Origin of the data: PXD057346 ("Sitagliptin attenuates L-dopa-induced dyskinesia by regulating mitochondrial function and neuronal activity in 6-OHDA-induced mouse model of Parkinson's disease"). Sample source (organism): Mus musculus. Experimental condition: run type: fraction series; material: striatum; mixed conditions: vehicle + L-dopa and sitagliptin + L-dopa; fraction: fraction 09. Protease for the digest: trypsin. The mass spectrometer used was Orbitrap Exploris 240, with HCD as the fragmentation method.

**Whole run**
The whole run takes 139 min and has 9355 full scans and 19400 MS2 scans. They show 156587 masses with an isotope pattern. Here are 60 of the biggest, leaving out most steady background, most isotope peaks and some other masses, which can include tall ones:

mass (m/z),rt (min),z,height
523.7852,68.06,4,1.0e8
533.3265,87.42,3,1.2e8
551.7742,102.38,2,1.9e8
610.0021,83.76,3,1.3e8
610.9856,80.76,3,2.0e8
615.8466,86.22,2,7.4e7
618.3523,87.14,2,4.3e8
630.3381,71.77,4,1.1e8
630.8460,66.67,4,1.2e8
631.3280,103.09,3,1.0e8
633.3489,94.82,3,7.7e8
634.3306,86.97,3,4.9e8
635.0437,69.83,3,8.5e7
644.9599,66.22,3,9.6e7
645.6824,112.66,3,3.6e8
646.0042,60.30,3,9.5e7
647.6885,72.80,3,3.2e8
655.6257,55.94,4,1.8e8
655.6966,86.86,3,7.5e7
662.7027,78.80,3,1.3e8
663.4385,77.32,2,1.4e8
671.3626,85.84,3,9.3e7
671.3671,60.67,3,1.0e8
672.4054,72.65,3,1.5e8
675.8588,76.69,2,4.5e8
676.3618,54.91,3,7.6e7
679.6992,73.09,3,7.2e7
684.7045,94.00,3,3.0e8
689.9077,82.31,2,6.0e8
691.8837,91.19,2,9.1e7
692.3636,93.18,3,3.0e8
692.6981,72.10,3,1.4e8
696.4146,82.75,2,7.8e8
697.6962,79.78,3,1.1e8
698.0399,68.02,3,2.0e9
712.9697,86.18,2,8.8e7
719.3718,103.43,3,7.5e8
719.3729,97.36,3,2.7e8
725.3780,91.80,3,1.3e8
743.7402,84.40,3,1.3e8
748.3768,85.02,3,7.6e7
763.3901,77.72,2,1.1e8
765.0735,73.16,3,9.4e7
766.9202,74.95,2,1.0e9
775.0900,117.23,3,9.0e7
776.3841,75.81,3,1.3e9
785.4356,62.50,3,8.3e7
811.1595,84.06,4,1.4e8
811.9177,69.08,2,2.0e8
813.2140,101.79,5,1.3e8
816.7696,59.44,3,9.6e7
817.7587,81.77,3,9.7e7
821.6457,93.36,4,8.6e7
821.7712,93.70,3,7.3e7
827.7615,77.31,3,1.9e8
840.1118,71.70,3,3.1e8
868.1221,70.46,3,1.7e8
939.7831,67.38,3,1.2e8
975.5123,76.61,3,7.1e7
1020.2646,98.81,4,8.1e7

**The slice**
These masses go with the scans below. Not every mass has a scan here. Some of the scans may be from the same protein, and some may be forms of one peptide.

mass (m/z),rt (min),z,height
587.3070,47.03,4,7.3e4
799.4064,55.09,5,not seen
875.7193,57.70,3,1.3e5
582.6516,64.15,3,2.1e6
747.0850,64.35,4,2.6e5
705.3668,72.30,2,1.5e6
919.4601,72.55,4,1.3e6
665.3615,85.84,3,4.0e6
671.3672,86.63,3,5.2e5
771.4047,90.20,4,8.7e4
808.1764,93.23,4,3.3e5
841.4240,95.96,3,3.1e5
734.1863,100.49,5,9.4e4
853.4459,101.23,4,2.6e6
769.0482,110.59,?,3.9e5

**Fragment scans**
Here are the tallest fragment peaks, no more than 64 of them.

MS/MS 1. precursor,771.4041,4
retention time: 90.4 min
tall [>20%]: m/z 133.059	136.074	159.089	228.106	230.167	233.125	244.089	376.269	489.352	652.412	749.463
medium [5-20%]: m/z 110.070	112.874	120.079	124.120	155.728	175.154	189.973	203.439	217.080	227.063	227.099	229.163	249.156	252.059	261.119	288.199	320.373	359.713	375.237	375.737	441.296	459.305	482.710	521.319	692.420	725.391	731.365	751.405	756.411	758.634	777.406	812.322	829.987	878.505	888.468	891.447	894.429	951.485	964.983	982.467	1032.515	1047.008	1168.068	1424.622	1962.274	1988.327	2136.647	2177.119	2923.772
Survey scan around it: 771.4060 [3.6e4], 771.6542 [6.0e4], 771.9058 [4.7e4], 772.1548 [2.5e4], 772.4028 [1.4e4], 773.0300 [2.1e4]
Sequences that fit:
1) DQWTK[+229.1629]YEEDK[+229.1629]FYLEPYLK[+229.1629] 0.99
From: Cytochrome b-c1 complex subunit 7 (Uqcrb, Q9D855)
Matched peaks:
749.46 → y4+
230.17 → intact tag
489.35 → y2+
376.27 → y1+
652.41 → y3+
136.07 → immonium Y
244.09 → b2+
159.09 → immonium W
233.13 → int PY-CO
964.98 → b11++
891.45 → b10++
829.99 → y9++
227.06 → b2-NH3+
120.08 → immonium F
751.41 → int TK[+229.1629]YE
261.12 → int PY
441.30 → int TK[+229.1629]-H2O
878.51 → y5+
375.24 → y4++
459.31 → int TK[+229.1629]
888.47 → b5+
1424.62 → b9+
2177.12 → y13-H2O+
731.37 → int EEDK[+229.1629]
521.32 → int K[+229.1629]Y
227.10 → int EP

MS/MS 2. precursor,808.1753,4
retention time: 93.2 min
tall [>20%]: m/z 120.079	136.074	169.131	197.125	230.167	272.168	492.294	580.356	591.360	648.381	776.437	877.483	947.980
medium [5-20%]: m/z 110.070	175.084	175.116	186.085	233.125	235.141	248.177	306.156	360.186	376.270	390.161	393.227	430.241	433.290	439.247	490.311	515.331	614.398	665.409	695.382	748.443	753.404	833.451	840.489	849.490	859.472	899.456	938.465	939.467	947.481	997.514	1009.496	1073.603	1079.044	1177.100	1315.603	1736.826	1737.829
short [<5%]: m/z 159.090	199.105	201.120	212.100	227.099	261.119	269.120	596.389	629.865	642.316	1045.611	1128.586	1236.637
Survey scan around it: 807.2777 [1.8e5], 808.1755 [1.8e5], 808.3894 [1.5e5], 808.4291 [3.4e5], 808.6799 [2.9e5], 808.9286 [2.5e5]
Sequences that fit:
1) [+229.1629]-YVVGQTPVYVPYEIRVQAENDFGK[+229.1629] 0.99
From: Neurofascin (Nfasc, Q810U3)
Matched peaks:
947.98 → y14++
877.48 → b6+
776.44 → b5+
591.36 → b3+
136.07 → immonium Y
120.08 → immonium F
230.17 → intact tag
580.36 → y3+
169.13 → int PV-CO
197.13 → int PV
648.38 → b4+
492.29 → b2+
859.47 → b6-H2O+
433.29 → y2+
1079.04 → y16++
360.19 → int PVY
376.27 → y1+
753.40 → y11++
1073.60 → b8+
997.51 → y15++
393.23 → b1+
899.46 → y13++
939.47 → y14-NH3++
748.44 → a5+
1177.10 → y18++
390.16 → int PYE
1009.50 → y7+
849.49 → a6+
186.09 → int GQ
695.38 → y4+
233.13 → int PY-CO
938.47 → y6+
261.12 → int PY
1045.61 → a8+
1128.59 → y17++
199.11 → int TP

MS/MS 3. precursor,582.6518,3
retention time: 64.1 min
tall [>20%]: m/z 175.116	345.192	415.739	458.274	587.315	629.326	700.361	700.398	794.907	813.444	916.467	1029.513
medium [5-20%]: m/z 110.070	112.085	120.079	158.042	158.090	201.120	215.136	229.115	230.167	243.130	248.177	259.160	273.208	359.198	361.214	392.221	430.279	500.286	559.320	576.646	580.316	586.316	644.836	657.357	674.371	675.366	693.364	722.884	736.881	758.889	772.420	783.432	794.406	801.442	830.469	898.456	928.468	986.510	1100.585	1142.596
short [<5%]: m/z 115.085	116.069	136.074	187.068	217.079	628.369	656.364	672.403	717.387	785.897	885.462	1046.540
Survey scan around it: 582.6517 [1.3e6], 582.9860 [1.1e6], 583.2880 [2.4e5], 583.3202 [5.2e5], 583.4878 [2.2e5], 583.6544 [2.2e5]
Sequences that fit:
1) [+229.1629]-DLELTDLAERSVR 0.99
From: Neurofascin (Nfasc, Q810U3)
Matched peaks:
587.32 → b3+
415.74 → y7++
916.47 → b6+
175.12 → y1+
700.36 → y6-NH3+
629.33 → y5-NH3+
345.19 → b1+
458.27 → b2+
700.40 → b4+
1029.51 → y9-NH3+
813.44 → y7-NH3+
928.47 → y8-NH3+
259.16 → y4++
230.17 → intact tag
361.21 → y3+
559.32 → a3+
580.32 → y10++
500.29 → y4-NH3+
112.09 → immonium R-NH3
693.36 → b10++
243.13 → int LE
430.28 → a2+
898.46 → b6-H2O+
201.12 → int DL-CO
1142.60 → y10-NH3+
801.44 → b5+
830.47 → y7+
215.14 → int LT
783.43 → b5-H2O+
644.84 → y11++
736.88 → b11++
576.65 → precursor-H2O+++
158.09 → y1-NH3+
1100.59 → b8+
359.20 → y6++
229.12 → int DL
217.08 → int TD
672.40 → a4+
1046.54 → y9+
717.39 → y6+

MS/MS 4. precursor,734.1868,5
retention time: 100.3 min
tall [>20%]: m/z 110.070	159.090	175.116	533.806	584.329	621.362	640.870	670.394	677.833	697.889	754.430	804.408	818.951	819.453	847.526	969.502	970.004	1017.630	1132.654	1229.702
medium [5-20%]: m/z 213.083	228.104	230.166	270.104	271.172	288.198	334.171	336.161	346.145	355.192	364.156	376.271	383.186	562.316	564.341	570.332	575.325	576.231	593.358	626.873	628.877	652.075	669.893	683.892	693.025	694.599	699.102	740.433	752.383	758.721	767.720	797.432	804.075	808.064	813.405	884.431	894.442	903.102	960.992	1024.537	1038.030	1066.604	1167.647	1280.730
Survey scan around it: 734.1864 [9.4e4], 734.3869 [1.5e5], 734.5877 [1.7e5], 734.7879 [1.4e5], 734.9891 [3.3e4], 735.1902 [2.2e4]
Sequences that fit:
1) [+229.1629]-VRQPNLETINLEWDHPEHPN[+0.9840]GILIGYILR 0.99
From: Neurofascin (Nfasc, Q810U3)
Matched peaks:
621.36 → y5+
697.89 → b10++
110.07 → immonium H
584.33 → b8++
970.00 → b14++ isotope
640.87 → b9++
847.53 → y7+
1017.63 → y9+
969.50 → b14++
754.43 → b11++
819.45 → b12++ isotope
818.95 → b12++
1229.70 → y11+
533.81 → b7++
1132.65 → y10+
159.09 → immonium W
175.12 → y1+
364.16 → int HPE
270.10 → int PN[+0.9840]G
564.34 → y4+
346.15 → int HPE-H2O
1038.03 → b15++
767.72 → b17+++
334.17 → int IGY
813.41 → b18+++
1167.65 → b8+
230.17 → intact tag
575.33 → b8-H2O++
383.19 → int PN[+0.9840]GI
213.08 → int PN[+0.9840]
288.20 → y2+
271.17 → y2-NH3+
903.10 → b21+++
960.99 → b14-NH3++
576.23 → int PEHPN[+0.9840]
1280.73 → b9+
1066.60 → b7+

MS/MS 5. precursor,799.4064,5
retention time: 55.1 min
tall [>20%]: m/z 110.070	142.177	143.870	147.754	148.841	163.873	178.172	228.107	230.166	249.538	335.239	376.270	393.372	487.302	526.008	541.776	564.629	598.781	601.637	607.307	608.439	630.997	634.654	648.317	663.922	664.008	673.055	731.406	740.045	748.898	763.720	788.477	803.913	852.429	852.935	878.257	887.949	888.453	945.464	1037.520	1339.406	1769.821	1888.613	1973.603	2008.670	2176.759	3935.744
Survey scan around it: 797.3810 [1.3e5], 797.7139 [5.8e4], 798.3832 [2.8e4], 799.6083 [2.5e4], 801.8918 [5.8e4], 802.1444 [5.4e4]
Sequences that fit:
1) [+229.1629]-TEEGLQ[+0.9840]GHDHK[+229.1629]EVALDAPSPDRTPEVSFDK[+229.1629] 0.75
2) [+229.1629]-TEEGLQGHDHK[+229.1629]EVALDAPSPDRTPEVSFDK[+229.1629] with an M+1 precursor 0.10
Either deamidation, or the instrument picked a heavier isotope.
From: Complex I intermediate-associated protein 30, mitochondrial (Ndufaf1, Q9CWX2)
Matched peaks for the leading candidate:
888.45 → b6+
852.94 → y13++ isotope
110.07 → immonium H
852.43 → y13++
376.27 → y1+
887.95 → y14++
230.17 → intact tag
945.46 → b7+
1037.52 → y17++
541.78 → b8++
564.63 → b11+++
803.91 → y12++

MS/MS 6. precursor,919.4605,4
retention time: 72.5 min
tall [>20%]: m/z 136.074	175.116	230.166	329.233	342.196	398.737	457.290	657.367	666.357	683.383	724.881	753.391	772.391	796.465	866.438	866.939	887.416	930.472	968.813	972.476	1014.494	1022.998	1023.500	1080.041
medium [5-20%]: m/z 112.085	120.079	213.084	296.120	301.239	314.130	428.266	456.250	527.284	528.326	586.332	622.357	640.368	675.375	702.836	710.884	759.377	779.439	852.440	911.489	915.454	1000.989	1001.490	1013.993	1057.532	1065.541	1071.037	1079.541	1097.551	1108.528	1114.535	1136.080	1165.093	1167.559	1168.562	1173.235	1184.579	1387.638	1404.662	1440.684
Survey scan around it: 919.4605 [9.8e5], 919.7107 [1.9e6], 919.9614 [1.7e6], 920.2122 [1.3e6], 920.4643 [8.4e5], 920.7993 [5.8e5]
Sequences that fit:
1) [+229.1629]-VQAEN[+0.9840]DFGK[+229.1629]GPEPDTIIGYSGEDLPSAPRR 0.99
From: Neurofascin (Nfasc, Q810U3)
Matched peaks:
866.94 → b12++ isotope
398.74 → y7++
866.44 → b12++
772.39 → b5+
230.17 → intact tag
342.20 → y6++
972.48 → b14++
887.42 → b6+
1023.50 → y9-NH3+
683.38 → y6+
796.47 → y7+
175.12 → y1+
666.36 → y6-NH3+
724.88 → b9++
657.37 → b4+
1014.49 → b15-NH3++
329.23 → b1+
1080.04 → b16++ isotope
1023.00 → b15++
136.07 → immonium Y
457.29 → b2+
753.39 → b10++
1079.54 → b16++
528.33 → b3+
301.24 → a1+
1013.99 → b15-H2O++
314.13 → int PDT
1387.64 → y13-NH3+
1168.56 → y11-NH3+ isotope
779.44 → y7-NH3+
1167.56 → y11-NH3+
1404.66 → y13+
120.08 → immonium F
1184.58 → y11+
702.84 → y13++
296.12 → int PDT-H2O
428.27 → y3+
213.08 → int PD
586.33 → y5+
911.49 → y8+
112.09 → immonium R-NH3
1136.08 → b17++
759.38 → y14++
1097.55 → y10+
456.25 → y8++

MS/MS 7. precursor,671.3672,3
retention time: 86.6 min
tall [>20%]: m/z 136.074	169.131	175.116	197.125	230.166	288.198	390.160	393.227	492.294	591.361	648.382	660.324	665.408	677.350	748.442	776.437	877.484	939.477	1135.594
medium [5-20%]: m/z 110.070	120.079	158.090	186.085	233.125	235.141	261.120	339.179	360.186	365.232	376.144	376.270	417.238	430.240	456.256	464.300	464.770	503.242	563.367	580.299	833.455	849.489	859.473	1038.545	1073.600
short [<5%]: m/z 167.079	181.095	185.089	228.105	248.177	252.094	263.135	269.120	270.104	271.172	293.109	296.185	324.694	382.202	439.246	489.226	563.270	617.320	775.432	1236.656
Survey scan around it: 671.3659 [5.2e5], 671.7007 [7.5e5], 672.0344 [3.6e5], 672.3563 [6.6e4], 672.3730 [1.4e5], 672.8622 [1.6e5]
Against scan 2, the neutral mass is about 1217.59 Da lighter. The peaks in common include that scan's b1+, b2+, b3+, b4+, b5+, b6+ and b8+. Shifted by that mass, divided by the ion's charge: that scan's y14++ to 339.18 (y5++ here).
Sequences that fit:
1) [+229.1629]-YVVGQTPVYVPYEIR 0.99
From: Neurofascin (Nfasc, Q810U3)
Matched peaks:
677.35 → y5+
492.29 → b2+
776.44 → b5+
591.36 → b3+
939.48 → y7+
648.38 → b4+
1135.59 → y9+
169.13 → int PV-CO
136.07 → immonium Y
197.13 → int PV
877.48 → b6+
393.23 → b1+
288.20 → y2+
175.12 → y1+
748.44 → a5+
660.32 → y5-NH3+
230.17 → intact tag
390.16 → int PYE
360.19 → int PVY
859.47 → b6-H2O+
1038.55 → y8+
261.12 → int PY
233.13 → int PY-CO
464.30 → a2+
580.30 → y4+
849.49 → a6+
1073.60 → b8+
186.09 → int GQ
235.14 → int VY-CO
503.24 → int PYEI
158.09 → y1-NH3+
563.37 → a3+
365.23 → a1+
339.18 → y5++
417.24 → y3+
271.17 → y2-NH3+
489.23 → int VPYE
263.14 → int VY
293.11 → int YE
1236.66 → b9+
563.27 → y4-NH3+

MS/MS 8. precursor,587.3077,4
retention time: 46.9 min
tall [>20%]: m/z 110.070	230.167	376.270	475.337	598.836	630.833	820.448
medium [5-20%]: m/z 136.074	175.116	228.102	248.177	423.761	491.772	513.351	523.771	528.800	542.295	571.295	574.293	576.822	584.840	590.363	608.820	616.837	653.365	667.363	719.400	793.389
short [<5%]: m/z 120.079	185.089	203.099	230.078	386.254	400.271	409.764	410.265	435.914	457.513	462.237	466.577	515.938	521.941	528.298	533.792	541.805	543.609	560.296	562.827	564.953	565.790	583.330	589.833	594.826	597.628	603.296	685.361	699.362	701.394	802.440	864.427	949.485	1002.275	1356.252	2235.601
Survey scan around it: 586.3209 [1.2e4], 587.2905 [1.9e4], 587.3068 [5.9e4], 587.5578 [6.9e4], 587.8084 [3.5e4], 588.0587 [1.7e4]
Sequences that fit:
1) [+229.1629]-LGLM[+15.9949]RDDTLHETEDVK[+229.1629] 0.99
From: Cytochrome b-c1 complex subunit 7 (Uqcrb, Q9D855)
Matched peaks:
110.07 → immonium H
376.27 → y1+
475.34 → y2+
630.83 → b9++
230.17 → intact tag
820.45 → y5+
719.40 → y4+
590.36 → y3+
574.29 → b8++
523.77 → b7++
513.35 → b3+
400.27 → b2+
949.49 → y6+
802.44 → y5-H2O+
699.36 → b10++
466.58 → b10+++
701.39 → y4-H2O+

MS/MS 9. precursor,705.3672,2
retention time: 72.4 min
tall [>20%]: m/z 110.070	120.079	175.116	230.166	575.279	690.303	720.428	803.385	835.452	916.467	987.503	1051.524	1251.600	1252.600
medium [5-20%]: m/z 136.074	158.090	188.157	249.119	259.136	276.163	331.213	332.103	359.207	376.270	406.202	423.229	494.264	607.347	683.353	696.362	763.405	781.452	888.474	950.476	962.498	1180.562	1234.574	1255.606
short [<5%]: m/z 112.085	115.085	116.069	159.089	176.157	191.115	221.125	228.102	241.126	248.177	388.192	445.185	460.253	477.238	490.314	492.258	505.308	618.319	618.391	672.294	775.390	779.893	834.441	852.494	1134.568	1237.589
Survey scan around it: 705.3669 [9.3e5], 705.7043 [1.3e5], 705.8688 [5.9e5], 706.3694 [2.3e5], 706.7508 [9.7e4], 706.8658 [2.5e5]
Sequences that fit:
1) [+229.1629]-ETDDILAFTR 0.99
From: Zinc transporter ZIP12 (Slc39a12, Q5FWH7)
Matched peaks:
690.30 → b4+
803.39 → b5+
720.43 → y6+
230.17 → intact tag
175.12 → y1+
835.45 → y7+
916.47 → b6+
120.08 → immonium F
987.50 → b7+
575.28 → b3+
1051.52 → y9+
259.14 → y2-NH3+
359.21 → b1+
331.21 → a1+
158.09 → y1-NH3+
406.20 → y3-NH3+
950.48 → y8+
494.26 → y4+
607.35 → y5+
332.10 → int TDD
696.36 → precursor-H2O++
276.16 → y2+
888.47 → a6+
249.12 → int FT
423.23 → y3+
112.09 → immonium R-NH3
1134.57 → b8+
445.19 → int TDDI
460.25 → b2+
775.39 → a5+
221.13 → int FT-CO
672.29 → b4-H2O+
477.24 → y4-NH3+

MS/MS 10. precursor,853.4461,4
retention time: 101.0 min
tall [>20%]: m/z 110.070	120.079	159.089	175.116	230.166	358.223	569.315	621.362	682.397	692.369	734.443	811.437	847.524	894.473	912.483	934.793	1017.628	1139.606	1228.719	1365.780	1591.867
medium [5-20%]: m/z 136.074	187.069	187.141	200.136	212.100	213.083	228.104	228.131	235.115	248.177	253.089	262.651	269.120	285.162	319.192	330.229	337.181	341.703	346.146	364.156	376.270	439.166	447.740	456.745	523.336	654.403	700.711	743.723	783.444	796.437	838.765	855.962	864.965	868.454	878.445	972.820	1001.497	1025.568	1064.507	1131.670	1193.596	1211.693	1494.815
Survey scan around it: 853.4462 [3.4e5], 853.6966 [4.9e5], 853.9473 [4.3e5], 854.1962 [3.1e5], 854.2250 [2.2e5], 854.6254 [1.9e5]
Relative to scan 4, this peptide measures about 256.14 Da lighter. Shared peaks include scan 4's y1+, y5+, y7+ and y9+.
Sequences that fit:
1) [+229.1629]-QPNLETINLEWDHPEHPNGILIGYILR 0.99
From: Neurofascin (Nfasc, Q810U3)
Matched peaks:
1228.72 → y11+
110.07 → immonium H
811.44 → b5+
912.48 → b6+
569.32 → b3+
358.22 → b1+
847.52 → y7+
682.40 → b4+
1591.87 → y14+
621.36 → y5+
734.44 → y6+
894.47 → b6-H2O+
1017.63 → y9+
230.17 → intact tag
159.09 → immonium W
175.12 → y1+
1365.78 → y12+
1139.61 → b8+
364.16 → int HPE
1131.67 → y10+
228.13 → int NL
269.12 → int PNG
654.40 → a4+
212.10 → int PN
136.07 → immonium Y
796.44 → y14++
1025.57 → b7+
346.15 → int HPE-H2O
855.96 → y15-H2O++
1211.69 → y11-NH3+
200.14 → int NL-CO
864.97 → y15++
439.17 → int WDH
330.23 → a1+
235.12 → int HP
1494.82 → y13+
783.44 → a5+
1193.60 → y20++
253.09 → int DH

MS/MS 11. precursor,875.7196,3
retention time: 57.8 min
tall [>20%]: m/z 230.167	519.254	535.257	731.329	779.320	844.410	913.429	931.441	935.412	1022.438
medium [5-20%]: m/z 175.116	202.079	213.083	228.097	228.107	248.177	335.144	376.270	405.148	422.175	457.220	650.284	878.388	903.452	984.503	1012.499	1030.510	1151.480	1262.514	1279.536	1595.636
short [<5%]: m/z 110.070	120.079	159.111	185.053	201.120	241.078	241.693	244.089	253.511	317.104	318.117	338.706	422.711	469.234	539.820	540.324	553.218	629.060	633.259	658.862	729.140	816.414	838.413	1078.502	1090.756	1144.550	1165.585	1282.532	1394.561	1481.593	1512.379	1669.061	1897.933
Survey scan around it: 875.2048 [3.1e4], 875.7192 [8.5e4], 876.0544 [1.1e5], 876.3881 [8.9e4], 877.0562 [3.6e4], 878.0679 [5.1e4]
Sequences that fit:
1) [+229.1629]-SSDPDLSVNSDQESGVEDLSC[+57.0215]R 0.99
From: Phosphatidylinositol-3-phosphate phosphatase MTMR7 (Mtmr7, Q9Z2C9)
Matched peaks:
731.33 → b5+
519.25 → b3+
913.43 → b7-H2O+
1022.44 → y9+
535.26 → y4+
931.44 → b7+
844.41 → b6+
230.17 → intact tag
779.32 → y6+
935.41 → y8+
1151.48 → y10+
422.18 → y3+
457.22 → int VEDL
1030.51 → b8+
175.12 → y1+
650.28 → y5+
1262.51 → y11-NH3+
213.08 → int DP
1279.54 → y11+
878.39 → y7+
202.08 → int NS
405.15 → y3-NH3+
903.45 → a7+
1012.50 → b8-H2O+
1595.64 → y14+
335.14 → y2+
1394.56 → y12+
1144.55 → b9+
816.41 → a6+
1481.59 → y13+
244.09 → int DQ
201.12 → int LS
317.10 → int NSD
633.26 → y5-NH3+
318.12 → y2-NH3+

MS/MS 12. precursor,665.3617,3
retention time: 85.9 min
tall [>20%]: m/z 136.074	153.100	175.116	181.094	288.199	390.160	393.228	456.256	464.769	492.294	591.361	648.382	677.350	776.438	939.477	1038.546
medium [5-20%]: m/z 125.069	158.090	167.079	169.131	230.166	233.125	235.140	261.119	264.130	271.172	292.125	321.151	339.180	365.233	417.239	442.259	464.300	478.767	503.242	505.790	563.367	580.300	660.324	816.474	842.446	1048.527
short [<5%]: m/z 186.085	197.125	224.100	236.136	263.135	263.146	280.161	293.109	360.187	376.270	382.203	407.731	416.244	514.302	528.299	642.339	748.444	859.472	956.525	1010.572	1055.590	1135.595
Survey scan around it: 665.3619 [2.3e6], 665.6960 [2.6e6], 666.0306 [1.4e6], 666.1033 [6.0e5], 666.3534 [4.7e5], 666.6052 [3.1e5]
Compared with scan 7, this peptide measures about 18.02 Da lighter. Shared peaks include scan 7's y2+, y3+, y4+, y5+, y5++, y7+, y8+ and y9+. Moved by the same mass: that scan's b6+ to 859.47, b8+ to 1055.59.
Sequences that fit:
1) [+229.1629]-YVVGQT[-18.0106]PVYVPYEIR 0.90
From: Neurofascin (Nfasc, Q810U3)
Matched peaks:
677.35 → y5+
776.44 → b5+
591.36 → b3+
492.29 → b2+
648.38 → b4+
939.48 → y7+
181.09 → int T[-18.0106]P
288.20 → y2+
136.07 → immonium Y
393.23 → b1+
390.16 → int PYE
175.12 → y1+
153.10 → int T[-18.0106]P-CO
1038.55 → y8+
660.32 → y5-NH3+
580.30 → y4+
233.13 → int PY-CO
230.17 → intact tag
261.12 → int PY
464.30 → a2+
339.18 → y5++
417.24 → y3+
271.17 → y2-NH3+
158.09 → y1-NH3+
235.14 → int VY-CO
365.23 → a1+
563.37 → a3+
503.24 → int PYEI
169.13 → int PV-CO
842.45 → b6-NH3+
186.09 → int GQ
197.13 → int PV
956.53 → b7+
1055.59 → b8+
293.11 → int YE
360.19 → int PVY
1135.60 → y9+
859.47 → b6+
280.16 → int T[-18.0106]PV
748.44 → a5+
263.14 → int VY

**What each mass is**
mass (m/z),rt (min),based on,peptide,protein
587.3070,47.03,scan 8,[+229.1629]-LGLM[+15.9949]RDDTLHETEDVK[+229.1629],Uqcrb
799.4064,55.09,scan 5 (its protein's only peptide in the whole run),[+229.1629]-TEEGLQ[+0.9840]GHDHK[+229.1629]EVALDAPSPDRTPEVSFDK[+229.1629] (uncertain),Ndufaf1 (rests on one peptide)
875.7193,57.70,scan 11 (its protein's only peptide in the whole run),[+229.1629]-SSDPDLSVNSDQESGVEDLSC[+57.0215]R,Mtmr7 (rests on one peptide)
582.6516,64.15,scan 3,[+229.1629]-DLELTDLAERSVR,Nfasc
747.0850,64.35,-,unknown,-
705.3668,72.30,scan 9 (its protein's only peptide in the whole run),[+229.1629]-ETDDILAFTR,Slc39a12 (rests on one peptide)
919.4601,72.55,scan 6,[+229.1629]-VQAEN[+0.9840]DFGK[+229.1629]GPEPDTIIGYSGEDLPSAPRR,Nfasc
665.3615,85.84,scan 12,[+229.1629]-YVVGQT[-18.0106]PVYVPYEIR,Nfasc
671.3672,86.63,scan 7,[+229.1629]-YVVGQTPVYVPYEIR,Nfasc
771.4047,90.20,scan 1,DQWTK[+229.1629]YEEDK[+229.1629]FYLEPYLK[+229.1629],Uqcrb
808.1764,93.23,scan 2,[+229.1629]-YVVGQTPVYVPYEIRVQAENDFGK[+229.1629],Nfasc
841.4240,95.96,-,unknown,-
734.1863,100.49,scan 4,[+229.1629]-VRQPNLETINLEWDHPEHPN[+0.9840]GILIGYILR,Nfasc
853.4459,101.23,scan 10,[+229.1629]-QPNLETINLEWDHPEHPNGILIGYILR,Nfasc
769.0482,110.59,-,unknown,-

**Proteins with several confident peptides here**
- Scans 1 and 8: 2 peptides of Cytochrome b-c1 complex subunit 7 (Uqcrb, Q9D855). These scans cover residues 30-45 and 79-96 of its 111 residues.
- Scans 2, 3, 4, 6, 7, 10 and 12: 6 peptides of Neurofascin (Nfasc, Q810U3). These scans cover residues 633-645, 786-830 and 833-861 of its 1240 residues.